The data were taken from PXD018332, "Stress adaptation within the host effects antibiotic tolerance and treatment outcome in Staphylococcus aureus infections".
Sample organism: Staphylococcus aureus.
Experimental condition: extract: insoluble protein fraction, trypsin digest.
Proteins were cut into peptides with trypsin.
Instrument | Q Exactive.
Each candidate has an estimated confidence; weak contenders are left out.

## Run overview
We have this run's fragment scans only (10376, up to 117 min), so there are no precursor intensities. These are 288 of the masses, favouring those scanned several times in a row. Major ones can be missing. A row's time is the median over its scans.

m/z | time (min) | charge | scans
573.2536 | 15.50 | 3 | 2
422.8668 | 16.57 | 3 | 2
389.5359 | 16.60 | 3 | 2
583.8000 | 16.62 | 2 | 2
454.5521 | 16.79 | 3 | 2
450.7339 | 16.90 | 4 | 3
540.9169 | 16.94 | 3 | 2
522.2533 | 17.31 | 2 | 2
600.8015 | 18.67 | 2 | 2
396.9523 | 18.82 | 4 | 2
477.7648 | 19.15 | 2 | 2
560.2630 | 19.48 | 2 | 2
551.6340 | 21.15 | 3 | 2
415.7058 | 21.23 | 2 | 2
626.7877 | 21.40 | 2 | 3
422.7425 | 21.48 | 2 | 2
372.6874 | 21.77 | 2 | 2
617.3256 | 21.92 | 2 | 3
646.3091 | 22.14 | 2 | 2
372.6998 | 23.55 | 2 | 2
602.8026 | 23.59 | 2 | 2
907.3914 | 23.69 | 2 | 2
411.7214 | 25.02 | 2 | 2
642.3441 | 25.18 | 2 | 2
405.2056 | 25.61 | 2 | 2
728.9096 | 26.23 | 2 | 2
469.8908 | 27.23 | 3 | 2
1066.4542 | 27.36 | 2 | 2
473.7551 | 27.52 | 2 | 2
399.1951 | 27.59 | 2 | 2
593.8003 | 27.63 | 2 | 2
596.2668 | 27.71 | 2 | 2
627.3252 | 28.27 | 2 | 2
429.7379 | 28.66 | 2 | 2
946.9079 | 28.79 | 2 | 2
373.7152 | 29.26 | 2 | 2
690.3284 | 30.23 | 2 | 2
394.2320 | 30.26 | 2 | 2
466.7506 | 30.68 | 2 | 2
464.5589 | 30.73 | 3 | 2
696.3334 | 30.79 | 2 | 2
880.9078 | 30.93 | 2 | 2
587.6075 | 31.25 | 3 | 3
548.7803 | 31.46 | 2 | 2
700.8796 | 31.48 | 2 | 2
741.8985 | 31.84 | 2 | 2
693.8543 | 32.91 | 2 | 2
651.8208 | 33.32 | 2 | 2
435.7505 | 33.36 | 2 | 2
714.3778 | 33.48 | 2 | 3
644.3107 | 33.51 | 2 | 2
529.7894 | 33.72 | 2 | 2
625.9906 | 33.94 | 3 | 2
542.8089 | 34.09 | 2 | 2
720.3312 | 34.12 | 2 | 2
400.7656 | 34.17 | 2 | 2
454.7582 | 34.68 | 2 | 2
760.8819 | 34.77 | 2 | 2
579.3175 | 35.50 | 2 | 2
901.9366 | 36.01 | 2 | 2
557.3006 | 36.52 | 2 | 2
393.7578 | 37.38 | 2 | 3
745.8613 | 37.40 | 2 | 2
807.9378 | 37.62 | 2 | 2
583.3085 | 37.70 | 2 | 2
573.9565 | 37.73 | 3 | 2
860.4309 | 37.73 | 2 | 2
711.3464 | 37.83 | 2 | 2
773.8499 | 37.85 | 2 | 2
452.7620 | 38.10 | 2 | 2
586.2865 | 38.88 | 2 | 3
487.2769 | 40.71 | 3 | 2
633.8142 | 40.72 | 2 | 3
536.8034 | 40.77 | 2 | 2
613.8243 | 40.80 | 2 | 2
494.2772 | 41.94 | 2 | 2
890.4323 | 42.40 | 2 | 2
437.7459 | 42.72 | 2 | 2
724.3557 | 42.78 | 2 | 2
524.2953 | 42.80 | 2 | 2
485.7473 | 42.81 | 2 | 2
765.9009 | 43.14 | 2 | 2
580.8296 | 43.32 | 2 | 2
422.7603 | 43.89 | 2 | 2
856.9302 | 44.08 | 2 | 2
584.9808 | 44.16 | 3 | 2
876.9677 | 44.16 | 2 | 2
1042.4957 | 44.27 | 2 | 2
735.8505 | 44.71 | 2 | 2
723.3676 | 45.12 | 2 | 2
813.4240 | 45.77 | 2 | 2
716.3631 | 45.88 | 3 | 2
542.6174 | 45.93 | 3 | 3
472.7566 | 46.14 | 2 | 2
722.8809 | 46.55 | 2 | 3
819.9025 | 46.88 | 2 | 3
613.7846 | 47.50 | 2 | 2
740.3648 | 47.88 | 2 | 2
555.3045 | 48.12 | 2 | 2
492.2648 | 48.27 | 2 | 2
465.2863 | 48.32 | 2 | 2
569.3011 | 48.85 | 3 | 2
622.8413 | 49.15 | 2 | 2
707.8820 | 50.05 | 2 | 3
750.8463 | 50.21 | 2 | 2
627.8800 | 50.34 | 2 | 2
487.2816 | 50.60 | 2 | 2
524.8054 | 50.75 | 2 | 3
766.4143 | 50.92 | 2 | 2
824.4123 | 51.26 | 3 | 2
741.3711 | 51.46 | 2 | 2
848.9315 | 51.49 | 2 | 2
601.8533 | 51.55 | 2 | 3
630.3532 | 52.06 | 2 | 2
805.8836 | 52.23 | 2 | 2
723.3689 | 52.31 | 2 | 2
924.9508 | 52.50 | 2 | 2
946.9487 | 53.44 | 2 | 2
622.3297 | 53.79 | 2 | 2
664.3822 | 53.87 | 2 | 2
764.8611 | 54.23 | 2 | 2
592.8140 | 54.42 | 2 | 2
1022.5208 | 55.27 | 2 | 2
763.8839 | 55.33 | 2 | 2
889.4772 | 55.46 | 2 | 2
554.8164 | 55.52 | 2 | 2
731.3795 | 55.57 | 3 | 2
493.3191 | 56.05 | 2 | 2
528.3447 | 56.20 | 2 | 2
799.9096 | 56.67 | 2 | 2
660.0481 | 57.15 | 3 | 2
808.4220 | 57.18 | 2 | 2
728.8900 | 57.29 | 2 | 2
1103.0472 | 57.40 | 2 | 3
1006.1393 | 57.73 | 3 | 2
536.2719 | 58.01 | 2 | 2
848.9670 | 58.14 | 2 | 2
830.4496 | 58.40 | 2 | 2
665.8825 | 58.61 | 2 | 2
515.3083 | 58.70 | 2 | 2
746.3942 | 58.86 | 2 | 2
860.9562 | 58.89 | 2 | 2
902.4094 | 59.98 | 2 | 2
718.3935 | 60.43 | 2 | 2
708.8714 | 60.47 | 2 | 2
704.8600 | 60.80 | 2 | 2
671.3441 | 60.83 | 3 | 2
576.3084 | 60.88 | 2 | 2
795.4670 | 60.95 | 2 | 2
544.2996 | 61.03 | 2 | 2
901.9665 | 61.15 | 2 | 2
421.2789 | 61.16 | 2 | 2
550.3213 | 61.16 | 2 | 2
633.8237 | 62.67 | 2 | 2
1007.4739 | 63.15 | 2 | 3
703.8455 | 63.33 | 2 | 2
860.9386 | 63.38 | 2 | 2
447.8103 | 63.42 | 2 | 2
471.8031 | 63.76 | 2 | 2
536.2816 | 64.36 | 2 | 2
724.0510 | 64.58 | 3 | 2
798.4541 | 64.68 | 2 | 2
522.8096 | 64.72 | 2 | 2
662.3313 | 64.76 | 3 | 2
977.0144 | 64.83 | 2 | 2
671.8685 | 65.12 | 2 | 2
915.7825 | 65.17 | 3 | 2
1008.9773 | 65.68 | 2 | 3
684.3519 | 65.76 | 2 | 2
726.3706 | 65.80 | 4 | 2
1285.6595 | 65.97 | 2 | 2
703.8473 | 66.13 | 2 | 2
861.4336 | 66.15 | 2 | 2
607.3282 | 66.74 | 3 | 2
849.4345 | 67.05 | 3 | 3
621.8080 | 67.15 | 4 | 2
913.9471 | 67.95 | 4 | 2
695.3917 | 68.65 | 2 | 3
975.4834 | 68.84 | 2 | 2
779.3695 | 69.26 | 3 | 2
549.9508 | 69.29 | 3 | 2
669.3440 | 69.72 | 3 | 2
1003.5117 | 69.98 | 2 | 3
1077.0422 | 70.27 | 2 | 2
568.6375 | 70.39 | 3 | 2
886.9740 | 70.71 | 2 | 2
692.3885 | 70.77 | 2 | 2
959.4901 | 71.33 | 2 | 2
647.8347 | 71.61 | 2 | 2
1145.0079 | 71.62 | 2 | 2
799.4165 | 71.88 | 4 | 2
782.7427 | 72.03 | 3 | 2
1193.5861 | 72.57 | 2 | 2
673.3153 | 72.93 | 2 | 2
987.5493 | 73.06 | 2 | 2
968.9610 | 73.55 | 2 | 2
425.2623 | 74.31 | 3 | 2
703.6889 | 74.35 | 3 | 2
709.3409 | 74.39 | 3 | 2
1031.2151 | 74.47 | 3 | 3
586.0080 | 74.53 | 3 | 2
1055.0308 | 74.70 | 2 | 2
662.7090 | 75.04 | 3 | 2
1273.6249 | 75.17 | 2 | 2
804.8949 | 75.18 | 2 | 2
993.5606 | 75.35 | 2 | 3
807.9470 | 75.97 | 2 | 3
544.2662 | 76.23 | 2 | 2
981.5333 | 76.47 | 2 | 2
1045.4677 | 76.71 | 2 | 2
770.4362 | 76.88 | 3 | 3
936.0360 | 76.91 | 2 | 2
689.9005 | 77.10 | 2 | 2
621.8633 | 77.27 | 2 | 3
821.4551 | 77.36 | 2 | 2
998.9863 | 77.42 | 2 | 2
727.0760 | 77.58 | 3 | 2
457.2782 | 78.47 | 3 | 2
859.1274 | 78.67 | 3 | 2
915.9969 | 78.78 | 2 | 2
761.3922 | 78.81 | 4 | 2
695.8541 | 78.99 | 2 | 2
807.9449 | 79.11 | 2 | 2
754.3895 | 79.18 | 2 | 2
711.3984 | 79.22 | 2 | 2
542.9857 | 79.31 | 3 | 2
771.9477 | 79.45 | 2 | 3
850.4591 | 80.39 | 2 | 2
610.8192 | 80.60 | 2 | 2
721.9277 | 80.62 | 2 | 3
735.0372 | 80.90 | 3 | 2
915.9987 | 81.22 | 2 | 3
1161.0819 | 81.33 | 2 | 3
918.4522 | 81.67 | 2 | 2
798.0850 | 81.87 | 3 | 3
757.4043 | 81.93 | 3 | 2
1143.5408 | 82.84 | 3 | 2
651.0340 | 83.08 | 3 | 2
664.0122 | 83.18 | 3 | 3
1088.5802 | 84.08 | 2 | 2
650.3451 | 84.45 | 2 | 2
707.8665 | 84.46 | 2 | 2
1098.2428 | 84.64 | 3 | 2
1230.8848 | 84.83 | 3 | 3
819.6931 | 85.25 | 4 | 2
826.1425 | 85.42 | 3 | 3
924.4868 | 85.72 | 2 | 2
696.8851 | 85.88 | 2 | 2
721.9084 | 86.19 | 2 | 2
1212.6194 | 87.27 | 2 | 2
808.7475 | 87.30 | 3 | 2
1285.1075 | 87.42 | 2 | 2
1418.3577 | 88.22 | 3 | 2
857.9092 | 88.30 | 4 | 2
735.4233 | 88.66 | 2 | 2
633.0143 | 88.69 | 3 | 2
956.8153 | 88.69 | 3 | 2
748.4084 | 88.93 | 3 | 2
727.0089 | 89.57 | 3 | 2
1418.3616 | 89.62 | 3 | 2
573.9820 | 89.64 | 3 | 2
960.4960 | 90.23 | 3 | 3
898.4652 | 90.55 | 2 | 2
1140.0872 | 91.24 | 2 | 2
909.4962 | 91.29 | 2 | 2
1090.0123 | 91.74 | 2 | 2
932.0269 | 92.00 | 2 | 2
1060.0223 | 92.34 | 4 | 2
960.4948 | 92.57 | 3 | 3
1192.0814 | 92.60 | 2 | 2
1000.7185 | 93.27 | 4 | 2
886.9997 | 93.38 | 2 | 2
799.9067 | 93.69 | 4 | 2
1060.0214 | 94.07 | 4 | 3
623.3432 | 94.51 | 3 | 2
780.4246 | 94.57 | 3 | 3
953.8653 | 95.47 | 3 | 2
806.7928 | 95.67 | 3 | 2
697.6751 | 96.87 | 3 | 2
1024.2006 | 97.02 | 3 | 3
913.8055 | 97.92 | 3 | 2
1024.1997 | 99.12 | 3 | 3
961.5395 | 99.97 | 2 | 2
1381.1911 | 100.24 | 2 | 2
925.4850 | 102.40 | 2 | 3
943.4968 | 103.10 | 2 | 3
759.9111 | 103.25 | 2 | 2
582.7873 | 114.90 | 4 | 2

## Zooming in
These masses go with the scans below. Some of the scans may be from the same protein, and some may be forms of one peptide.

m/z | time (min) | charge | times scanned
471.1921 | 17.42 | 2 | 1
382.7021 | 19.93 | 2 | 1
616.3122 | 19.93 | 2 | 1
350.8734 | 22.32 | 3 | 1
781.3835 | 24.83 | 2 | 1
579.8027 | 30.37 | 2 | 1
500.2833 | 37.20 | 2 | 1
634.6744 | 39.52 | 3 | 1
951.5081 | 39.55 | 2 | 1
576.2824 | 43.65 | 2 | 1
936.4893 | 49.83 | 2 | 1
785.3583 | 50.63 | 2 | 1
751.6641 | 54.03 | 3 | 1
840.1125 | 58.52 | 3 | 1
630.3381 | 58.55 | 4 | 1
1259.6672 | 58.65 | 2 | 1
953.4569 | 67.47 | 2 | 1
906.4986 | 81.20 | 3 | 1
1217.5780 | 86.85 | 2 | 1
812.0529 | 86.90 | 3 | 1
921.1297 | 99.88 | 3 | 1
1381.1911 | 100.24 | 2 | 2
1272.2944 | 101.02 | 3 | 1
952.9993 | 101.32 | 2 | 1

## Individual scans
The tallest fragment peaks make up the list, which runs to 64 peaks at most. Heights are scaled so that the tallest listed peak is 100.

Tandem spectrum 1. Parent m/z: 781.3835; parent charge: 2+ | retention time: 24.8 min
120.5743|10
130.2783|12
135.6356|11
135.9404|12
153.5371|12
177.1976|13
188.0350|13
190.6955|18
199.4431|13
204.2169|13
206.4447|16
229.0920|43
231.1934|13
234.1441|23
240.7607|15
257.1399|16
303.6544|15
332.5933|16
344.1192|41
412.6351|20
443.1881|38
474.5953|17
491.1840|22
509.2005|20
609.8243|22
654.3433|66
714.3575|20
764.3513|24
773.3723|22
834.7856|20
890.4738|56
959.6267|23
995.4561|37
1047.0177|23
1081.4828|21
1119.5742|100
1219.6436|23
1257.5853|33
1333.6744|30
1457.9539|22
Peptide: NNDVTQHVSYVASK
P(correct): 0.99
Assigned peaks: y(10) (1119.5742) | y(6) (654.3433) | y(8) (890.4738) | b(2) (229.0920) | b(3) (344.1192) | b(4) (443.1881) | b(9) (995.4561) | b(11) (1257.5853) | y(12) (1333.6744) | y(2) (234.1441) | y(11)^2 (609.8243)

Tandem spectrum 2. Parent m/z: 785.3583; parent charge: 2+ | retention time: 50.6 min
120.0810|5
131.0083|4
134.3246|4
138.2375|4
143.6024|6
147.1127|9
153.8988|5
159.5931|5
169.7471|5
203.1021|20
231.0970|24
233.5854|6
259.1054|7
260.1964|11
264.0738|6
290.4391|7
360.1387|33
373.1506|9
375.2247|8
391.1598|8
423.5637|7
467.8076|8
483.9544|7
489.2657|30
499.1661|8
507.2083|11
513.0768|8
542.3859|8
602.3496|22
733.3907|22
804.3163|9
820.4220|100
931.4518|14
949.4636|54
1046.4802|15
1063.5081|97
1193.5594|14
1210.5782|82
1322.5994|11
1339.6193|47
Peptide: TEEFNESMINDIK
P(correct): 0.99
Assigned peaks: y(7) (820.4220) | y(9) (1063.5081) | y(10) (1210.5782) | y(8) (949.4636) | y(11) (1339.6193) | b(3) (360.1387) | y(4) (489.2657) | b(2) (231.0970) | y(5) (602.3496) | y(6) (733.3907) | a(2) (203.1021) | y(9)-NH3 (1046.4802) | y(10)-NH3 (1193.5594) | y(8)-H2O (931.4518) | y(11)-NH3 (1322.5994) | b(4) (507.2083) | y(2) (260.1964) | int(EFN-H2O) (373.1506) | y(1) (147.1127) | int(EFN) (391.1598) | y(3) (375.2247) | imm F (120.0810)

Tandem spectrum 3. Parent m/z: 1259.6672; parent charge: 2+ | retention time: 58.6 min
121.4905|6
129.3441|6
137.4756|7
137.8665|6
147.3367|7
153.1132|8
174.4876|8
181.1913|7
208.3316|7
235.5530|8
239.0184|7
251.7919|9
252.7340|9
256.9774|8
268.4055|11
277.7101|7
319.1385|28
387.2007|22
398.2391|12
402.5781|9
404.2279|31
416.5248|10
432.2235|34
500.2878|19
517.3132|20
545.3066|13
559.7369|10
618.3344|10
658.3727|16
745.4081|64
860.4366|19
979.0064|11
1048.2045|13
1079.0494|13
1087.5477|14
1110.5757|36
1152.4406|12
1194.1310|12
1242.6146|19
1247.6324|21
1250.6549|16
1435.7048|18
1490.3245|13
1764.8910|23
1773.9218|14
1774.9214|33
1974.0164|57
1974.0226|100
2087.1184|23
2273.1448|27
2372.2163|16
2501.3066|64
Peptide: FNGIIPISQLSTHHIDSPSEVVK
P(correct): 0.99
Assigned peaks: y(18) (1974.0226) | y(7) (745.4081) | y(10) (1110.5757) | b(4) (432.2235) | a(4) (404.2279) | b(3) (319.1385) | b(21) (2273.1448) | y(19) (2087.1184) | y(11) (1247.6324) | a(5) (517.3132) | y(8) (860.4366) | y(13) (1435.7048) | p-H2O^2 (1250.6549) | b(22) (2372.2163) | y(6) (658.3727) | b(20)^2 (1087.5477) | b(16) (1773.9218) | b(5) (545.3066) | int(NGII) (398.2391) | y(18)-NH3^2 (979.0064)

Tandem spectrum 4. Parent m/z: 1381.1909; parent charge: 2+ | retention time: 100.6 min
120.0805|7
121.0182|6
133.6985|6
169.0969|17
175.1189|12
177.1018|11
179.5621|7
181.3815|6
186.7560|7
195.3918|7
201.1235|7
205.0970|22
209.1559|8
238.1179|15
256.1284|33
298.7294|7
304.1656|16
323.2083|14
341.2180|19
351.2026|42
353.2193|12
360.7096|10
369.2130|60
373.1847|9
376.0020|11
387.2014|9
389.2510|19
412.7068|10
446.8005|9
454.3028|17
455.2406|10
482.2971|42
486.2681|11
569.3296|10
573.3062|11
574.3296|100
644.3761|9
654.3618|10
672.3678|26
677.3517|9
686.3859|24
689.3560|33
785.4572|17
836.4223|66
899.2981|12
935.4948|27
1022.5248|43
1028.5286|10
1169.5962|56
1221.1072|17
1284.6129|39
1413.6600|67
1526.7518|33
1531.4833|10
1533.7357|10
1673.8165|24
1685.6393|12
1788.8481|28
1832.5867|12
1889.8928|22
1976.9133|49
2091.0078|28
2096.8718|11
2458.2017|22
Peptide: GFVPASLISTDFIEDFSVFDGQTIR
P(correct): 0.99
Assigned peaks: y(5) (574.3296) | y(12) (1413.6600) | y(7) (836.4223) | int(PASL) (369.2130) | y(10) (1169.5962) | y(17) (1976.9133) | y(9) (1022.5248) | int(PASLI) (482.2971) | y(11) (1284.6129) | y(6) (689.3560) | int(PAS) (256.1284) | y(13) (1526.7518) | y(15) (1788.8481) | y(8) (935.4948) | b(7) (672.3678) | y(14) (1673.8165) | y(22) (2458.2017) | y(16) (1889.8928) | b(2) (205.0970) | y(3) (389.2510) | int(PA) (169.0969) | y(22)-NH3^2 (1221.1072) | b(8) (785.4572) | b(3) (304.1656) | int(PAS-H2O) (238.1179) | y(1) (175.1189) | a(2) (177.1018) | b(7)-H2O (654.3618) | int(PASLIS) (569.3296) | a(7) (644.3761) | imm F (120.0805) | int(SL) (201.1235)

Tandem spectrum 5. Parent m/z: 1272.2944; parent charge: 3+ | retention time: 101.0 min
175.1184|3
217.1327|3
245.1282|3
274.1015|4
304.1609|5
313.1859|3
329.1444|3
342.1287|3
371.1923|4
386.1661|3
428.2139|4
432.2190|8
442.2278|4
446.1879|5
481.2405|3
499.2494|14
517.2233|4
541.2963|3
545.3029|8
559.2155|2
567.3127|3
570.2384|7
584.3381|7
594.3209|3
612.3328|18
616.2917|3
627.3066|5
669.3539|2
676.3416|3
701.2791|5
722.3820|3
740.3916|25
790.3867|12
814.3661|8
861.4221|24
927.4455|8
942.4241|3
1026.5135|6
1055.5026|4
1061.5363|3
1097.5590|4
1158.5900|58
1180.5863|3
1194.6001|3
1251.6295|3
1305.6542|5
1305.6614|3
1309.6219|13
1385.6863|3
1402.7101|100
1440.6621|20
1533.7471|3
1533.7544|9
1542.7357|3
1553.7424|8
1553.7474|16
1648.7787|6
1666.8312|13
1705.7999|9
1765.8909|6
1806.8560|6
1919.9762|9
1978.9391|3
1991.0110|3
Peptide: AIADAGIQPEDIDMIIVATATGDMPFPTVANMLQER
P(correct): 0.99
Assigned peaks: y(12) (1402.7101) | y(10) (1158.5900) | b(8) (740.3916) | y(7) (861.4221) | b(14) (1440.6621) | b(7) (612.3328) | b(15) (1553.7474) | b(6) (499.2494) | b(16) (1666.8312) | b(13) (1309.6219) | y(6) (790.3867) | y(13) (1533.7544) | b(19)-H2O (1919.9762) | y(15) (1705.7999) | y(4) (545.3029) | y(3) (432.2190) | a(7) (584.3381) | int(PEDID) (570.2384) | y(14) (1648.7787) | b(17) (1765.8909) | y(16) (1806.8560) | y(2) (304.1609) | int(PEDIDM) (701.2791) | b(4) (371.1923) | b(5) (442.2278) | int(TGD) (274.1015) | int(PF-CO) (217.1327) | y(1) (175.1184) | b(7)-H2O (594.3209) | y(5) (676.3416) | b(12) (1194.6001) | b(20)-H2O (1991.0110) | int(PF) (245.1282) | int(PED) (342.1287) | b(8)-H2O (722.3820) | b(6)-H2O (481.2405) | y(9) (1061.5363) | y(18) (1978.9391) | y(12)-NH3 (1385.6863) | y(11) (1305.6614)

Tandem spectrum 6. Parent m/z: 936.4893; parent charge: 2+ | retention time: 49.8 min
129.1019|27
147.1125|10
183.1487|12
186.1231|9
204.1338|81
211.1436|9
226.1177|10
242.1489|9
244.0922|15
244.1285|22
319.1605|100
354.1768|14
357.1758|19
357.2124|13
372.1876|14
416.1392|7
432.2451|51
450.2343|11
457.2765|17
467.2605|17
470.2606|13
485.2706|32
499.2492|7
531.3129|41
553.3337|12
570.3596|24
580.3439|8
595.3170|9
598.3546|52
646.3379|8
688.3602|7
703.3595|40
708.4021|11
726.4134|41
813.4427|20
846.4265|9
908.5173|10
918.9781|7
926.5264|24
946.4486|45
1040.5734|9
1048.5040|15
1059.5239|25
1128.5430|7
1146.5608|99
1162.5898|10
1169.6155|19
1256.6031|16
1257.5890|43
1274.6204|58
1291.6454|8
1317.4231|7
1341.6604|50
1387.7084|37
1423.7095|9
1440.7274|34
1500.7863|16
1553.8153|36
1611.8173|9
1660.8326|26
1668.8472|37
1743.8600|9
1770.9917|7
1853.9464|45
Peptide: KDQLLQSLNEGDVIDGK
P(correct): 0.99
Assigned peaks: y(3) (319.1605) | y(11) (1146.5608) | y(2) (204.1338) | y(12) (1274.6204) | b(5) (598.3546) | y(4) (432.2451) | b(12) (1341.6604) | y(9) (946.4486) | y(12)-NH3 (1257.5890) | b(6) (726.4134) | y(5) (531.3129) | y(7) (703.3595) | b(15) (1668.8472) | y(13) (1387.7084) | b(14) (1553.8153) | b(13) (1440.7274) | b(4) (485.2706) | y(1)-H2O (129.1019) | y(10) (1059.5239) | a(5) (570.3596) | b(8) (926.5264) | b(2) (244.1285) | b(7) (813.4427) | int(DQL) (357.1758) | b(10) (1169.6155) | b(4)-H2O (467.2605) | a(4) (457.2765) | y(12)-H2O (1256.6031) | y(14) (1500.7863) | int(DQ) (244.0922) | b(3) (372.1876) | b(3)-H2O (354.1768) | int(DQLL) (470.2606) | b(6)-H2O (708.4021) | b(2)-H2O (226.1177) | b(8)-H2O (908.5173) | y(1) (147.1125) | int(QL) (242.1489) | y(2)-H2O (186.1231) | y(15)-NH3 (1611.8173) | b(9) (1040.5734) | b(13)-NH3 (1423.7095) | y(16) (1743.8600) | b(5)-H2O (580.3439) | y(6) (646.3379) | int(NEGD) (416.1392) | y(11)-H2O (1128.5430)

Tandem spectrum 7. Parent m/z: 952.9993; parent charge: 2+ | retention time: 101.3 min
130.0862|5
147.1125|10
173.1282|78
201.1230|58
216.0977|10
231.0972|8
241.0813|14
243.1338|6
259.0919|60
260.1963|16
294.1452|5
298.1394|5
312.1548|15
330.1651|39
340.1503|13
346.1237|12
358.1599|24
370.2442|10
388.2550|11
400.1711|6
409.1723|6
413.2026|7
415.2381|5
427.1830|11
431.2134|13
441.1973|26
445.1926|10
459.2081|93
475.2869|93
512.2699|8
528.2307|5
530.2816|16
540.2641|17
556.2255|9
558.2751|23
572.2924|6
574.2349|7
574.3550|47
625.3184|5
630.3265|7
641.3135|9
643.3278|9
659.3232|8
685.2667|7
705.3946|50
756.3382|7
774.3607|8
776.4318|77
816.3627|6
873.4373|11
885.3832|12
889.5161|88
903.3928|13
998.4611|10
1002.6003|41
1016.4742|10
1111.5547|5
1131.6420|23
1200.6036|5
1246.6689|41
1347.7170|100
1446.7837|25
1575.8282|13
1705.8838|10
Peptide: SIEEVTDEILAMVSQIK
P(correct): 0.99
Assigned peaks: y(12) (1347.7170) | b(4) (459.2081) | y(4) (475.2869) | y(8) (889.5161) | a(2) (173.1282) | y(7) (776.4318) | int(EE) (259.0919) | b(2) (201.1230) | y(6) (705.3946) | y(5) (574.3550) | y(9) (1002.6003) | y(11) (1246.6689) | b(3) (330.1651) | b(4)-H2O (441.1973) | y(13) (1446.7837) | int(EEV) (358.1599) | b(5) (558.2751) | y(10) (1131.6420) | b(5)-H2O (540.2641) | y(2) (260.1963) | a(5) (530.2816) | b(3)-H2O (312.1548) | int(EE-H2O) (241.0813) | a(4) (431.2134) | b(8) (903.3928) | int(EEV-H2O) (340.1503) | y(14) (1575.8282) | b(8)-H2O (885.3832) | int(TDE) (346.1237) | y(3) (388.2550) | b(9)-H2O (998.4611) | int(EVTD) (445.1926) | y(3)-H2O (370.2442) | int(SQ) (216.0977) | b(9) (1016.4742) | y(1) (147.1125) | b(6)-H2O (641.3135) | int(EE-CO) (231.0972) | b(6) (659.3232) | b(7)-H2O (756.3382) | int(IE) (243.1338) | y(1)-NH3 (130.0862) | b(11) (1200.6036) | b(10)-H2O (1111.5547) | int(LAMV) (415.2381)

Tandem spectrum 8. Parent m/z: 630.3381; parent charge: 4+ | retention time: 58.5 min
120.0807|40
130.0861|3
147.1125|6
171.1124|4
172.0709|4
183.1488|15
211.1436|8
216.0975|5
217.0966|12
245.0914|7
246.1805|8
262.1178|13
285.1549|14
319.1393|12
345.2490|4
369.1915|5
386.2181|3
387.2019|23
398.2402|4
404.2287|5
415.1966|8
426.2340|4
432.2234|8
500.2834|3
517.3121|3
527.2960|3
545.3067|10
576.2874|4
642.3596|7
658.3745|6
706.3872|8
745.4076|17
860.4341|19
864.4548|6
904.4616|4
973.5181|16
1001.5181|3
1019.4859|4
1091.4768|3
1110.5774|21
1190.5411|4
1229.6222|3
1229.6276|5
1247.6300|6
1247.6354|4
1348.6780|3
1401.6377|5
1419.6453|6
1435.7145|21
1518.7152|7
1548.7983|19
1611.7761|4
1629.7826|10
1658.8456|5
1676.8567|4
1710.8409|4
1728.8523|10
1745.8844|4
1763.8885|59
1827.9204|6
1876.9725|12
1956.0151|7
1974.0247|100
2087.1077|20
Same neutral mass as scan 3, at another charge and at about the same time. The peaks in common include that scan's y(6), y(7), y(8), y(10), y(11), y(13), y(18) and y(19).
Peptide: FNGIIPISQLSTHHIDSPSEVVK
P(correct): 0.99
Assigned peaks: y(18) (1974.0247) | y(16) (1763.8885) | imm F (120.0807) | y(10) (1110.5774) | y(13) (1435.7145) | y(19) (2087.1077) | y(8) (860.4341) | y(14) (1548.7983) | y(7) (745.4076) | y(9) (973.5181) | int(IP-CO) (183.1488) | int(NGI) (285.1549) | b(2) (262.1178) | y(17) (1876.9725) | b(3) (319.1393) | b(5) (545.3067) | y(2) (246.1805) | b(4)-NH3 (415.1966) | b(4) (432.2234) | int(IP) (211.1436) | y(18)-H2O (1956.0151) | b(2)-NH3 (245.0914) | b(6) (642.3596) | y(6) (658.3745) | y(1) (147.1125) | int(SQ) (216.0975) | y(15)-H2O (1658.8456) | y(11)-H2O (1229.6276) | a(4) (404.2287) | y(16)-H2O (1745.8844) | y(15) (1676.8567) | int(NG) (172.0709) | int(PISQ) (426.2340) | int(NGII) (398.2402) | y(11) (1247.6354) | y(3) (345.2490) | int(GI) (171.1124) | b(5)-H2O (527.2960) | y(1)-NH3 (130.0861) | y(12) (1348.6780) | a(5) (517.3121)

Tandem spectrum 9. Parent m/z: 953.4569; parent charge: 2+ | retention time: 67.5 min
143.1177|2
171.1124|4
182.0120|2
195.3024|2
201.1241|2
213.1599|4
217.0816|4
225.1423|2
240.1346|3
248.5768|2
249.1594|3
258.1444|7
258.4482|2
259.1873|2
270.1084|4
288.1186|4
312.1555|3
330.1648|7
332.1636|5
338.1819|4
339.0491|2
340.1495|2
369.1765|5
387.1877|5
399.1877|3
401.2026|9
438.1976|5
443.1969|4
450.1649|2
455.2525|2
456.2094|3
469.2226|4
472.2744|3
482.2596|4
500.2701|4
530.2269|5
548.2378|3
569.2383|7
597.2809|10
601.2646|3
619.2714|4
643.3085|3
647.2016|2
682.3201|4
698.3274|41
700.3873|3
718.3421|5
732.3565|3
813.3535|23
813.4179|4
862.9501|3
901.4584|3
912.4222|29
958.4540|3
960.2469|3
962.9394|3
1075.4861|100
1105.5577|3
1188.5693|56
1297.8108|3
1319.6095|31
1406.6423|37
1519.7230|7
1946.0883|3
Peptide: VASELSMIYVDTGAMYR
P(correct): 0.99
Assigned peaks: y(9) (1075.4861) | y(10) (1188.5693) | y(6) (698.3274) | y(12) (1406.6423) | y(11) (1319.6095) | y(8) (912.4222) | y(7) (813.3535) | y(5) (597.2809) | int(ASEL) (401.2026) | int(SEL) (330.1648) | b(3) (258.1444) | y(13) (1519.7230) | int(LSM) (332.1636) | b(4)-H2O (369.1765) | b(4) (387.1877) | b(7) (718.3421) | int(ASE-H2O) (270.1084) | y(3) (469.2226) | b(5)-H2O (482.2596) | b(5) (500.2701) | y(2) (338.1819) | int(ASE) (288.1186) | int(SE) (217.0816) | b(8)-H2O (813.4179) | b(2) (171.1124) | a(5) (472.2744) | int(SEL-H2O) (312.1555) | b(3)-H2O (240.1346) | a(2) (143.1177) | int(LS) (201.1241)

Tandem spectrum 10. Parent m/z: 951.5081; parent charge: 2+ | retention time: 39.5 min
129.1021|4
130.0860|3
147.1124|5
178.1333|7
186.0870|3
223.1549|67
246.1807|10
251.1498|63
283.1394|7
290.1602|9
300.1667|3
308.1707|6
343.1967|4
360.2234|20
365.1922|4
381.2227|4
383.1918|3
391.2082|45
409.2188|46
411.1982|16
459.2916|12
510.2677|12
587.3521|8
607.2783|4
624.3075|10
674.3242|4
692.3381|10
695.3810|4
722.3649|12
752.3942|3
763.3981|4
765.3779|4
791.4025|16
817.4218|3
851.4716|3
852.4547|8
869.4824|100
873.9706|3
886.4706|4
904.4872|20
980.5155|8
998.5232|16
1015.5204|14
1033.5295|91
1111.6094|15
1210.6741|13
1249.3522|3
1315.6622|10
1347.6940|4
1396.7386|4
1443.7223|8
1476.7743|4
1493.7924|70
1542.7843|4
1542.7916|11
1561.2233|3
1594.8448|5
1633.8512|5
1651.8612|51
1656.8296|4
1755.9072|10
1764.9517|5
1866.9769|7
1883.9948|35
Peptide: HIGTPGEVLEPGQQVNVK
P(correct): 0.99
Assigned peaks: y(8) (869.4824) | b(10) (1033.5295) | y(14) (1493.7924) | a(2) (223.1549) | b(2) (251.1498) | y(16) (1651.8612) | b(4) (409.2188) | b(4)-H2O (391.2082) | y(3) (360.2234) | b(9) (904.4872) | int(PGQQ) (411.1982) | y(9) (998.5232) | b(8) (791.4025) | y(10) (1111.6094) | b(10)-H2O (1015.5204) | y(11) (1210.6741) | b(14)^2 (722.3649) | y(4) (459.2916) | int(PGQQV) (510.2677) | b(15) (1542.7916) | b(7) (692.3381) | y(2) (246.1807) | b(13) (1315.6622) | b(17) (1755.9072) | int(PGQQVN) (624.3075) | b(3)-H2O (290.1602) | b(14) (1443.7223) | y(5) (587.3521) | y(8)-NH3 (852.4547) | y(9)-H2O (980.5155) | int(PGQ) (283.1394) | b(3) (308.1707) | y(15) (1594.8448) | y(16)-H2O (1633.8512) | y(17) (1764.9517) | y(1) (147.1124) | y(3)-NH3 (343.1967) | y(14)-NH3 (1476.7743) | y(1)-H2O (129.1021) | b(9)-H2O (886.4706) | b(16) (1656.8296) | a(4) (381.2227) | y(13) (1396.7386) | b(7)-H2O (674.3242) | y(17)-H2O^2 (873.9706) | int(GQ) (186.0870) | int(PGEV) (383.1918) | y(16)-H2O^2 (817.4218) | y(1)-NH3 (130.0860)

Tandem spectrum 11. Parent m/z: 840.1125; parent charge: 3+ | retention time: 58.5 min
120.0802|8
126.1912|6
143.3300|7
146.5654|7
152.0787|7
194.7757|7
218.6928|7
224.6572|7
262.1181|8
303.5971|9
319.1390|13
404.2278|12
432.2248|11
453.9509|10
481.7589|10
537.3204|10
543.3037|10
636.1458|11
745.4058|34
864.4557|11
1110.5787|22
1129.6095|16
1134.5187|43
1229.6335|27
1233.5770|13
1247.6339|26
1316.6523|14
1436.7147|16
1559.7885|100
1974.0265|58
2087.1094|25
The same neutral mass as scan 3, at another charge and at about the same time. Shared peaks include scan 3's b(3), b(4), y(7), y(10), y(11), y(18) and y(19).
Peptide: FNGIIPISQLSTHHIDSPSEVVK
P(correct): 0.90
Assigned peaks: y(18) (1974.0265) | y(7) (745.4058) | y(11)-H2O (1229.6335) | y(11) (1247.6339) | y(19) (2087.1094) | y(10) (1110.5787) | b(3) (319.1390) | a(4) (404.2278) | b(4) (432.2248) | b(2) (262.1181) | imm F (120.0802)

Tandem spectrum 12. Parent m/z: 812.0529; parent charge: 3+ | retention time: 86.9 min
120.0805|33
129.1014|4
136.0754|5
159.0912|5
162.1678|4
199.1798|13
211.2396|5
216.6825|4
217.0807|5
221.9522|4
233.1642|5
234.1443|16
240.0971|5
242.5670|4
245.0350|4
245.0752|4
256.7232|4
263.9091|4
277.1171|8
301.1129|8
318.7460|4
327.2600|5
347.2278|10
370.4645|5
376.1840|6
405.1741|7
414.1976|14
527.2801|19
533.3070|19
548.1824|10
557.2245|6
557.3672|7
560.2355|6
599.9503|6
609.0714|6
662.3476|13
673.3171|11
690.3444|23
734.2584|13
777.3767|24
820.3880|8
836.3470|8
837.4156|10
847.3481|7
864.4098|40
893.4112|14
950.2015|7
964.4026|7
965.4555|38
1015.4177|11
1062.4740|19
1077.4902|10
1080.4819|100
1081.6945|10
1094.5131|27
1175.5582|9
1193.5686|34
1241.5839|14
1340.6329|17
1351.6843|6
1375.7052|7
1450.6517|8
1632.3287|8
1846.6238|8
Peptide: IIDNAYFEQFLDTSDEWISK
P(correct): 0.99
Assigned peaks: y(9) (1080.4819) | y(7) (864.4098) | y(8) (965.4555) | y(10) (1193.5686) | imm F (120.0805) | b(9) (1094.5131) | y(6) (777.3767) | b(6) (690.3444) | b(5) (527.2801) | y(4) (533.3070) | y(9)-H2O (1062.4740) | y(11) (1340.6329) | y(2) (234.1443) | int(IDNA) (414.1976) | b(10) (1241.5839) | y(5) (662.3476) | a(2) (199.1798) | b(6)-NH3 (673.3171) | b(7) (837.4156) | b(9)-NH3 (1077.4902) | y(3) (347.2278) | y(10)-H2O (1175.5582) | int(FE) (277.1171) | int(DNA) (301.1129) | b(7)-NH3 (820.3880) | int(FEQ) (405.1741) | int(FLD) (376.1840) | imm W (159.0912) | int(DT) (217.0807) | imm Y (136.0754) | y(1)-H2O (129.1014) | int(DE) (245.0752)

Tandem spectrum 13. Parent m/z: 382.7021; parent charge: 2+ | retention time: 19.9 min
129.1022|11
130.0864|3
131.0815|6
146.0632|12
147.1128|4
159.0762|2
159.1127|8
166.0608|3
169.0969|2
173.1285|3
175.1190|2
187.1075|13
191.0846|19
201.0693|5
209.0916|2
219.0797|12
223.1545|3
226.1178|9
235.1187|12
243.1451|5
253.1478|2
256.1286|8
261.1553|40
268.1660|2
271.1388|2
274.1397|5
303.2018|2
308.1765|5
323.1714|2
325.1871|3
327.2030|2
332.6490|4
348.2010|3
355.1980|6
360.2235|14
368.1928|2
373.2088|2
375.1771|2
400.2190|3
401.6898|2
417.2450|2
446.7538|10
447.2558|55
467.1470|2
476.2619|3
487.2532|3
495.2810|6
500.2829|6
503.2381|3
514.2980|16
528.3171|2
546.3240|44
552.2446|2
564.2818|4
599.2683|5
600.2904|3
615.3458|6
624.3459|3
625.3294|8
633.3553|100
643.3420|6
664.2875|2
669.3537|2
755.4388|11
Peptide: MSVSVNK
P(correct): 0.99
Assigned peaks: y(6) (633.3553) | y(4) (447.2558) | y(5) (546.3240) | y(2) (261.1553) | a(2) (191.0846) | y(3) (360.2235) | int(SV) (187.1075) | b(2) (219.0797) | y(1)-H2O (129.1022) | int(SV-CO) (159.1127) | int(SVS-H2O) (256.1286) | y(6)-H2O (615.3458) | y(2)-H2O (243.1451) | int(SVS) (274.1397) | b(2)-H2O (201.0693) | y(6)-H2O^2 (308.1765) | y(1) (147.1128) | y(1)-NH3 (130.0864) | int(VSVN) (400.2190) | int(SVSV) (373.2088) | y(5)-H2O (528.3171) | int(SV-H2O) (169.0969)

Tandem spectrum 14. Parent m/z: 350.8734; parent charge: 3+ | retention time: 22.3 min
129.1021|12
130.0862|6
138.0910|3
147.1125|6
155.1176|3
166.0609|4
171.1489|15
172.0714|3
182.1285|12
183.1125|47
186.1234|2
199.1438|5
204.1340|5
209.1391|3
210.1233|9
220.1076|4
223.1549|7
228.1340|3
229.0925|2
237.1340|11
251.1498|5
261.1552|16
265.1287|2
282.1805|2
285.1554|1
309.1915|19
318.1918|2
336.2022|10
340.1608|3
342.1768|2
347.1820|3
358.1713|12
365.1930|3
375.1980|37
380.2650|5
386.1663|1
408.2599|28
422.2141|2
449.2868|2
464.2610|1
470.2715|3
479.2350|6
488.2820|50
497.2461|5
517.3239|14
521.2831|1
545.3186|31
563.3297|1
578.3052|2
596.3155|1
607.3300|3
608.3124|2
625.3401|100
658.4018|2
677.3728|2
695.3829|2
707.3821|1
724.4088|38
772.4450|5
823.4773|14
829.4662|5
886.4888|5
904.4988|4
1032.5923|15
Peptide: QVVVHINGGK
P(correct): 0.99
Assigned peaks: y(6) (625.3401) | y(5) (488.2820) | y(7) (724.4088) | y(4) (375.1980) | b(5)-H2O (545.3186) | b(4)-H2O (408.2599) | b(3)-H2O (309.1915) | y(3) (261.1552) | int(VV-CO) (171.1489) | y(8) (823.4773) | y(4)-NH3 (358.1713) | y(1)-H2O (129.1021) | int(VH) (237.1340) | int(VVH) (336.2022) | b(2)-H2O (210.1233) | int(HI-CO) (223.1549) | y(1)-NH3 (130.0862) | y(1) (147.1125) | y(2) (204.1340) | int(HI) (251.1498) | b(7)-H2O (772.4450) | int(VV) (199.1438) | b(8)-H2O (829.4662) | b(9)-H2O (886.4888) | b(9) (904.4988) | int(HIN) (365.1930) | b(2) (228.1340) | int(NG) (172.0714) | int(VH-CO) (209.1391) | b(6)-H2O (658.4018) | y(2)-H2O (186.1234) | int(VVHI) (449.2868) | y(6)-NH3 (608.3124) | int(HING) (422.2141) | int(NGG) (229.0925) | int(INGG) (342.1768) | b(5) (563.3297) | y(7)-NH3 (707.3821) | int(VHIN) (464.2610) | int(ING) (285.1554)

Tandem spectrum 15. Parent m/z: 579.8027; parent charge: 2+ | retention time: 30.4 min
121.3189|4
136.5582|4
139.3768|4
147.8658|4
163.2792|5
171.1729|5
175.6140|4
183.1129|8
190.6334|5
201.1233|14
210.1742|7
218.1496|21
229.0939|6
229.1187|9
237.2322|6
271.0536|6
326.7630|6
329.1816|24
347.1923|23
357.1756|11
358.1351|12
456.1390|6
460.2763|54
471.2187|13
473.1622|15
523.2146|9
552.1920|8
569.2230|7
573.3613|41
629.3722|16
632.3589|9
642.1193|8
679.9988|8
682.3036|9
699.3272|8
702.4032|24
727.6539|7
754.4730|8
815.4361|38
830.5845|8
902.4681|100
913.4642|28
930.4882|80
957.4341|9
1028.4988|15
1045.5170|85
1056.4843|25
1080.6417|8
Peptide: LDNNEIIEAK
P(correct): 0.99
Assigned peaks: y(9) (1045.5170) | y(8) (930.4882) | y(4) (460.2763) | y(5) (573.3613) | y(8)-NH3 (913.4642) | y(3)-H2O (329.1816) | y(6) (702.4032) | y(3) (347.1923) | y(2) (218.1496) | int(DNNE) (473.1622) | a(2) (201.1233) | int(NNEI) (471.2187) | int(NNE) (358.1351) | int(NEI) (357.1756) | b(6)-NH3 (682.3036) | b(2) (229.1187) | b(6) (699.3272) | b(5)-NH3 (569.2230) | int(NN) (229.0939)

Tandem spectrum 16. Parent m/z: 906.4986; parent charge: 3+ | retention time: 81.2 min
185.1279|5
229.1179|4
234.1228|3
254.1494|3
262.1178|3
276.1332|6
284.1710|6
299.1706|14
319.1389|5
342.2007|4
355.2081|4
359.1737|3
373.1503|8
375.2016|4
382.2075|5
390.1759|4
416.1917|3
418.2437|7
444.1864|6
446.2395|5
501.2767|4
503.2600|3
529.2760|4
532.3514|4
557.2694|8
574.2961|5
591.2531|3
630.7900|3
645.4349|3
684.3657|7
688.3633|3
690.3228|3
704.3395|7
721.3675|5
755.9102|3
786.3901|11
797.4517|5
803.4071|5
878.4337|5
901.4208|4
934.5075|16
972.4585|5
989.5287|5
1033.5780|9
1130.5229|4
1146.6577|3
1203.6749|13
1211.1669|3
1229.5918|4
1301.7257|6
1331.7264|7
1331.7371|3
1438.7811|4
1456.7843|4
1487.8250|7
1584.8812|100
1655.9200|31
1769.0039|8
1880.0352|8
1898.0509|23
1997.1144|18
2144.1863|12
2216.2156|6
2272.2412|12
Peptide: LANFGAFVEIAPGVQGLVHISEIAHK
P(correct): 0.99
Assigned peaks: y(15) (1584.8812) | y(16) (1655.9200) | y(18) (1898.0509) | y(19) (1997.1144) | y(8) (934.5075) | b(3) (299.1706) | y(11) (1203.6749) | y(22) (2272.2412) | y(20) (2144.1863) | y(9) (1033.5780) | y(18)-H2O (1880.0352) | y(17) (1769.0039) | b(6)-NH3 (557.2694) | y(6) (684.3657) | y(14) (1487.8250) | a(4) (418.2437) | b(7)-NH3 (704.3395) | y(2) (284.1710) | int(FGA) (276.1332) | int(PGVQ) (382.2075) | y(7) (797.4517) | b(8)-NH3 (803.4071) | b(4) (446.2395) | b(2) (185.1279) | b(7) (721.3675) | b(6) (574.2961) | int(NFG) (319.1389) | int(VEI) (342.2007) | y(3) (355.2081) | int(GAFV) (375.2016) | int(ANFG) (390.1759) | int(VE) (229.1179) | int(NF) (262.1178) | int(PGV) (254.1494) | b(5) (503.2600) | y(12) (1331.7371) | y(10) (1146.6577) | int(NF-CO) (234.1228)

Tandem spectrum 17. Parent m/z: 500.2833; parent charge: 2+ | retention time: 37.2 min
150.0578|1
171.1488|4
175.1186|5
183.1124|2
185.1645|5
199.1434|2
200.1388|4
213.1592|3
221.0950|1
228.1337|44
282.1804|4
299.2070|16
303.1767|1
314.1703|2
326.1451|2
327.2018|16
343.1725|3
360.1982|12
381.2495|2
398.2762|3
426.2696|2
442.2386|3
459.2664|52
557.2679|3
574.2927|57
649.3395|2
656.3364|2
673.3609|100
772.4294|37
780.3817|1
Peptide: GGLVVDVGQR
P(correct): 0.99
Assigned peaks: y(6) (673.3609) | y(5) (574.2927) | y(4) (459.2664) | b(3) (228.1337) | y(7) (772.4294) | a(4) (299.2070) | b(4) (327.2018) | y(3) (360.1982) | y(1) (175.1186) | int(LV-CO) (185.1645) | a(3) (200.1388) | int(VV-CO) (171.1488) | y(3)-NH3 (343.1725) | a(5) (398.2762) | int(LV) (213.1592) | y(5)-NH3 (557.2679) | y(4)-NH3 (442.2386) | b(5) (426.2696) | int(VVD) (314.1703) | int(VV) (199.1434) | y(6)-NH3 (656.3364) | y(2) (303.1767)

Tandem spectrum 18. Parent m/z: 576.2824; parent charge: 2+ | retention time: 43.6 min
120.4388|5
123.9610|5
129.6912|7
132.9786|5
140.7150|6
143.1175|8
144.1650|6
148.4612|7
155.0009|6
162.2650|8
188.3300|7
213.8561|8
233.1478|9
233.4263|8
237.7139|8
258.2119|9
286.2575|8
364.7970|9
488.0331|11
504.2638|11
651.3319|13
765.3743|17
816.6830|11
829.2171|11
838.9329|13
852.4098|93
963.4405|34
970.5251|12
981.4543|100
Peptide: GIESNFEDLK
P(correct): 0.99
Assigned peaks: y(8) (981.4543) | y(7) (852.4098) | y(8)-H2O (963.4405) | y(6) (765.3743) | y(5) (651.3319) | y(4) (504.2638) | a(2) (143.1175)

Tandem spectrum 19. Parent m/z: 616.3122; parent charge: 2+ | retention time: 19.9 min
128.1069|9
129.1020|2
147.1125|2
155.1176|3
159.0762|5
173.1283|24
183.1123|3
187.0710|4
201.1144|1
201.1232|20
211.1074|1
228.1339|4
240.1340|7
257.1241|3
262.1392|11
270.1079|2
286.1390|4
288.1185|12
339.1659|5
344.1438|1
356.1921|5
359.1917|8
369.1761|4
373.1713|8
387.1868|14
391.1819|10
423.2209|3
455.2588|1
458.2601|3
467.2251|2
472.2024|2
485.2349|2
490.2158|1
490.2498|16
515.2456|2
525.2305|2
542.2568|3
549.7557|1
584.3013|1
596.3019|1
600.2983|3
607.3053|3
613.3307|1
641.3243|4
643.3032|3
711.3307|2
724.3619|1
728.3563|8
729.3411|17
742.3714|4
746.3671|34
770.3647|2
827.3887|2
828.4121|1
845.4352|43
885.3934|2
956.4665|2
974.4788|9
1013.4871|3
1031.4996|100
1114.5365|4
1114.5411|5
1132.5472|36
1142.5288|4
Peptide: VTGEVQQVEDK
P(correct): 0.99
Assigned peaks: y(9) (1031.4996) | y(7) (845.4352) | y(10) (1132.5472) | y(6) (746.3671) | a(2) (173.1283) | b(2) (201.1232) | y(6)-NH3 (729.3411) | y(4) (490.2498) | b(4) (387.1868) | int(TGE) (288.1185) | y(2) (262.1392) | y(3) (391.1819) | y(8) (974.4788) | y(3)-H2O (373.1713) | y(6)-H2O (728.3563) | a(4) (359.1917) | b(3)-H2O (240.1340) | int(VQQ) (356.1921) | int(TG) (159.0762) | int(VQ) (228.1339) | int(GEV) (286.1390) | int(GE) (187.0710) | b(4)-H2O (369.1761) | b(7) (742.3714) | y(10)-H2O (1114.5365) | y(5)-H2O (600.2983) | y(9)-H2O (1013.4871) | int(QQ) (257.1241) | y(7)^2 (423.2209) | b(2)-H2O (183.1123) | p-H2O^2 (607.3053) | y(1) (147.1125) | y(1)-H2O (129.1020) | int(EVQQ) (485.2349) | y(8)-H2O (956.4665) | int(QVED) (472.2024) | int(TGE-H2O) (270.1079) | b(6)-H2O (596.3019) | b(7)-H2O (724.3619) | int(VQQV) (455.2588) | y(7)-NH3 (828.4121) | int(VED) (344.1438)

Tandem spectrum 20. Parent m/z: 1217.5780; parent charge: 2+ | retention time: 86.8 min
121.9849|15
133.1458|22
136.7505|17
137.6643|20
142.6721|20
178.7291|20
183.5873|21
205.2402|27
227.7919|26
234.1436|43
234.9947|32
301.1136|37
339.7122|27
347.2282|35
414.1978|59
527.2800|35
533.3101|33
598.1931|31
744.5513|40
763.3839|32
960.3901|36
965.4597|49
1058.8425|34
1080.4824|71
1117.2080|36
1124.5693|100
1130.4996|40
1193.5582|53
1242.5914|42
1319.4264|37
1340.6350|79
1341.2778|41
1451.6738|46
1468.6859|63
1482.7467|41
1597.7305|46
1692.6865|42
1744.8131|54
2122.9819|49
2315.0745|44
The same neutral mass as scan 12, in a different charge state and at about the same time. Recurring here: that scan's b(5), y(2), y(3), y(4), y(8), y(9), y(10) and y(11).
Peptide: IIDNAYFEQFLDTSDEWISK
P(correct): 0.99
Assigned peaks: y(11) (1340.6350) | y(9) (1080.4824) | y(12) (1468.6859) | int(IDNA) (414.1978) | y(14) (1744.8131) | y(10) (1193.5582) | y(8) (965.4597) | b(12)-H2O (1451.6738) | y(13) (1597.7305) | y(2) (234.1436) | int(DNA) (301.1136) | b(5) (527.2800) | y(3) (347.2282) | y(4) (533.3101)

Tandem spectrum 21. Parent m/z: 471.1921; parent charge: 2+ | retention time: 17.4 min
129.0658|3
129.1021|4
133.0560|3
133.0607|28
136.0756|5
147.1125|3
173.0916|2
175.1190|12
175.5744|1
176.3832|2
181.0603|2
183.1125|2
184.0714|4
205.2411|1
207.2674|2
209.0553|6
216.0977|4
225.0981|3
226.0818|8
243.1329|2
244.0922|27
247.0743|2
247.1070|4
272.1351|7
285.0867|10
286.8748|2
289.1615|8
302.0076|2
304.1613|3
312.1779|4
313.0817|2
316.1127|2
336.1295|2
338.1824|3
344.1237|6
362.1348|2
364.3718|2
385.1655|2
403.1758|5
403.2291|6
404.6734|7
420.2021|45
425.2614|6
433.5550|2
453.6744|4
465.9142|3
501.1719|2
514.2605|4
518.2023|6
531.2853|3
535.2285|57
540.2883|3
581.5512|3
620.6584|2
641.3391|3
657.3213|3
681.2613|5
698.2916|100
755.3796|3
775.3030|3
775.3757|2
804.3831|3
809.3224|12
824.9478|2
Peptide: DQYDMNR
P(correct): 0.99
Assigned peaks: y(5) (698.2916) | y(4) (535.2285) | y(3) (420.2021) | b(2) (244.0922) | y(1) (175.1190) | y(6)-NH3 (809.3224) | y(2) (289.1615) | b(2)-H2O (226.0818) | y(2)-NH3 (272.1351) | y(6)-H2O^2 (404.6734) | y(4)-NH3 (518.2023) | y(3)-NH3 (403.1758) | y(5)-NH3 (681.2613) | imm Y (136.0756) | a(2) (216.0977) | int(DM) (247.0743)
Further peaks fit a co-eluting peptide: AESHLENDDDNTDIHR (4+, m/z 470.96): y(2) (312.1779) | y(3) (425.2614) | y(4) (540.2883) | y(5) (641.3391) | y(6) (755.3796)

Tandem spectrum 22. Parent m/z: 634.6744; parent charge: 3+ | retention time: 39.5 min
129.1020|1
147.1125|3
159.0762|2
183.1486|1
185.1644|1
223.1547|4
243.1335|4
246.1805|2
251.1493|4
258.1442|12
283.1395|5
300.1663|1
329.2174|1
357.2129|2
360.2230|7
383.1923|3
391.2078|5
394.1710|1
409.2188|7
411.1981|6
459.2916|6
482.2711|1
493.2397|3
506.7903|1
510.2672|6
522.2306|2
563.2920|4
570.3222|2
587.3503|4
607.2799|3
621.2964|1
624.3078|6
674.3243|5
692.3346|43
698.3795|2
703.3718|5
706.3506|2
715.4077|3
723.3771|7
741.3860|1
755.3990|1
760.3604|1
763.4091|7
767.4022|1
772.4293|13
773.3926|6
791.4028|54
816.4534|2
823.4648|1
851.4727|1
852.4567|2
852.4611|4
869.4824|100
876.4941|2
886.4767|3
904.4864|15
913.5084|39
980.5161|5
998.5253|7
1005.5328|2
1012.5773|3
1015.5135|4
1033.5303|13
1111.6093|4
The same neutral mass as scan 10, at another charge and at about the same time. The peaks in common include that scan's y(1), y(2), y(3), y(4), y(5), y(8), y(9) and y(10).
Peptide: HIGTPGEVLEPGQQVNVK
P(correct): 0.99
Assigned peaks: y(8) (869.4824) | b(8) (791.4028) | b(7) (692.3346) | b(9) (904.4864) | b(10) (1033.5303) | y(7) (772.4293) | b(4) (409.2188) | y(9) (998.5253) | y(3) (360.2230) | a(8) (763.4091) | int(PGQQV) (510.2672) | int(PGQQ) (411.1981) | y(4) (459.2916) | b(8)-H2O (773.3926) | int(PGQQVN) (624.3078) | y(9)-H2O (980.5161) | b(7)-H2O (674.3243) | int(PGQ) (283.1395) | b(4)-H2O (391.2078) | b(2) (251.1493) | int(LE) (243.1335) | a(2) (223.1547) | b(6) (563.2920) | y(5) (587.3503) | y(10) (1111.6093) | b(10)-H2O (1015.5135) | y(1) (147.1125) | y(6) (715.4077) | int(PGEV) (383.1923) | b(9)-H2O (886.4767) | y(8)-NH3 (852.4567) | a(10) (1005.5328) | y(2) (246.1805) | a(9) (876.4941) | y(6)-NH3 (698.3795) | y(5)-NH3 (570.3222) | int(GT) (159.0762) | y(1)-H2O (129.1020) | y(7)-NH3 (755.3990)

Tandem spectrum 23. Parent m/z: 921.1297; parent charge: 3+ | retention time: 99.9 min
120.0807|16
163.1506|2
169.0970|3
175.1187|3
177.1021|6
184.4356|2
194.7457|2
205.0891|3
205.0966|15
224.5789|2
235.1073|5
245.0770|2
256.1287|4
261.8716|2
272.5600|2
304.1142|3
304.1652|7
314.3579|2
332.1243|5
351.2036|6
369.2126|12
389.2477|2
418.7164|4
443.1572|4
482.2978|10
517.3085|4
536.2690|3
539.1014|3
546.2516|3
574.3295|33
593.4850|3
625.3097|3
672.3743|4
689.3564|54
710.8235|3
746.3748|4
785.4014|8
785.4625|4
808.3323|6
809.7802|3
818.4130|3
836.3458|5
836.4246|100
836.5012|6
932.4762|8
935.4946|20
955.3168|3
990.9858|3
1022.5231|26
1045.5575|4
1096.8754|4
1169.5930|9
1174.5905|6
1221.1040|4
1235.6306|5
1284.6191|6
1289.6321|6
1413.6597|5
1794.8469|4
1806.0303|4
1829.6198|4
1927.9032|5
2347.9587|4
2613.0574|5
The same neutral mass as scan 4, at another charge. The peaks in common include that scan's y(5), y(6), y(7), y(8), y(9), y(10), y(11) and y(12).
Peptide: GFVPASLISTDFIEDFSVFDGQTIR
P(correct): 0.99
Assigned peaks: y(7) (836.4246) | y(6) (689.3564) | y(5) (574.3295) | y(9) (1022.5231) | y(8) (935.4946) | imm F (120.0807) | b(2) (205.0966) | int(PASL) (369.2126) | int(PASLI) (482.2978) | y(10) (1169.5930) | b(3) (304.1652) | a(2) (177.1021) | y(11) (1284.6191) | b(12) (1235.6306) | y(12) (1413.6597) | int(FS) (235.1073) | y(4) (517.3085) | b(7) (672.3743) | y(7)^2 (418.7164) | int(PAS) (256.1287) | y(22)-NH3^2 (1221.1040) | y(7)-H2O (818.4130) | y(1) (175.1187) | int(STD) (304.1142) | int(PA) (169.0970) | int(ED) (245.0770) | y(3) (389.2477)

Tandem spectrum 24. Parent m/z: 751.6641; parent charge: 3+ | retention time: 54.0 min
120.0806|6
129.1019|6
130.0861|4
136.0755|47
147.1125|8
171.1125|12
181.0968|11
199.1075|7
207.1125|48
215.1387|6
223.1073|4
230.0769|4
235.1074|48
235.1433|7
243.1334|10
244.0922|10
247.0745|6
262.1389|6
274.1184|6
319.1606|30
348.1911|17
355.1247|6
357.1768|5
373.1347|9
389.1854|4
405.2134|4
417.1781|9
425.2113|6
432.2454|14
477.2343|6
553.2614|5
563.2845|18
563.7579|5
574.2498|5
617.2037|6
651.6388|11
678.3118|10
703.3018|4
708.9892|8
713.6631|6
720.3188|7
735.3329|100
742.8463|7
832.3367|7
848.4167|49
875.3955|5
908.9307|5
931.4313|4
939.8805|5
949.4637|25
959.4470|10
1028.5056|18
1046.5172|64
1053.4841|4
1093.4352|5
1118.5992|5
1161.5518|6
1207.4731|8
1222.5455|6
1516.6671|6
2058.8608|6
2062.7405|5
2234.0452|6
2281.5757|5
Peptide: AYLENEEEDNPTIGDMIGDK
P(correct): 0.99
Assigned peaks: y(7) (735.3329) | y(10) (1046.5172) | y(8) (848.4167) | a(2) (207.1125) | b(2) (235.1074) | imm Y (136.0755) | y(3) (319.1606) | y(9) (949.4637) | y(10)-H2O (1028.5056) | y(5) (563.2845) | b(3) (348.1911) | y(4) (432.2454) | int(IG) (171.1125) | int(PT-H2O) (181.0968) | int(LE) (243.1334) | int(EN) (244.0922) | y(6) (678.3118) | int(ENE) (373.1347) | int(IGDM) (417.1781) | y(1) (147.1125) | b(10) (1207.4731) | int(PT) (199.1075) | b(7)-NH3 (832.3367) | b(6) (720.3188) | y(1)-H2O (129.1019) | y(2) (262.1389) | int(DM) (247.0745) | int(ENE-H2O) (355.1247) | int(TI) (215.1387) | b(4) (477.2343) | b(5)-NH3 (574.2498) | b(9) (1093.4352) | int(LEN) (357.1768) | int(DN) (230.0769) | y(1)-NH3 (130.0861)

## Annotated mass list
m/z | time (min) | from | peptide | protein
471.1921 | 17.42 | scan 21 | DQYDMNR | cmk
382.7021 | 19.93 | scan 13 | MSVSVNK | fabH
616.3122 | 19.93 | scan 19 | VTGEVQQVEDK | rpsA
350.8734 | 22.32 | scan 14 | QVVVHINGGK | rpsA
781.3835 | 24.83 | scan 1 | NNDVTQHVSYVASK | cmk
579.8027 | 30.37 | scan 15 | LDNNEIIEAK | rpsA
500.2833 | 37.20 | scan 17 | GGLVVDVGQR | rpsA
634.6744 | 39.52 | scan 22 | HIGTPGEVLEPGQQVNVK | rpsA
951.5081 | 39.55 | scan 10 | HIGTPGEVLEPGQQVNVK | rpsA
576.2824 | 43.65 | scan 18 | GIESNFEDLK | cmk
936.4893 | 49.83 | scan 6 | KDQLLQSLNEGDVIDGK | a variant or close relative of rpsA
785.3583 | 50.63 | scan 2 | TEEFNESMINDIK | rpsA
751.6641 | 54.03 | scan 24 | AYLENEEEDNPTIGDMIGDK | rpsA
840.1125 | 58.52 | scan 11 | FNGIIPISQLSTHHIDSPSEVVK | rpsA
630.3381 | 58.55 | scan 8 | FNGIIPISQLSTHHIDSPSEVVK | rpsA
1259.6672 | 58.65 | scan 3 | FNGIIPISQLSTHHIDSPSEVVK | rpsA
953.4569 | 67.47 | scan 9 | VASELSMIYVDTGAMYR | cmk
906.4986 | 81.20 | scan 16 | LANFGAFVEIAPGVQGLVHISEIAHK | rpsA
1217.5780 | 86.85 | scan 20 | IIDNAYFEQFLDTSDEWISK | fabH
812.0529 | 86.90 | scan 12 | IIDNAYFEQFLDTSDEWISK | fabH
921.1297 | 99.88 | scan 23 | GFVPASLISTDFIEDFSVFDGQTIR | rpsA
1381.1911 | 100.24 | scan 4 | GFVPASLISTDFIEDFSVFDGQTIR | rpsA
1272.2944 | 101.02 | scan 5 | AIADAGIQPEDIDMIIVATATGDMPFPTVANMLQER | fabH
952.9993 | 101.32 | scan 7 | SIEEVTDEILAMVSQIK | cmk

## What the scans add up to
- Scans 1, 7, 9, 18 and 21: 5 peptides of Cytidylate kinase (cmk, P63805). These scans cover residues 23-39, 88-101, 161-170, 177-183 and 203-219 of its 219 residues.
- Scans 2, 3, 4, 6, 8, 10, 11, 14, 15, 16, 17, 19, 22, 23 and 24: 11 peptides of Small ribosomal subunit protein bS1 (rpsA, Q99U14) or of its close relatives.
- Scans 5, 12, 13 and 20: 3 peptides of Beta-ketoacyl-[acyl-carrier-protein] synthase III (fabH, P68795). These scans cover residues 16-35, 62-97 and 259-265 of its 313 residues.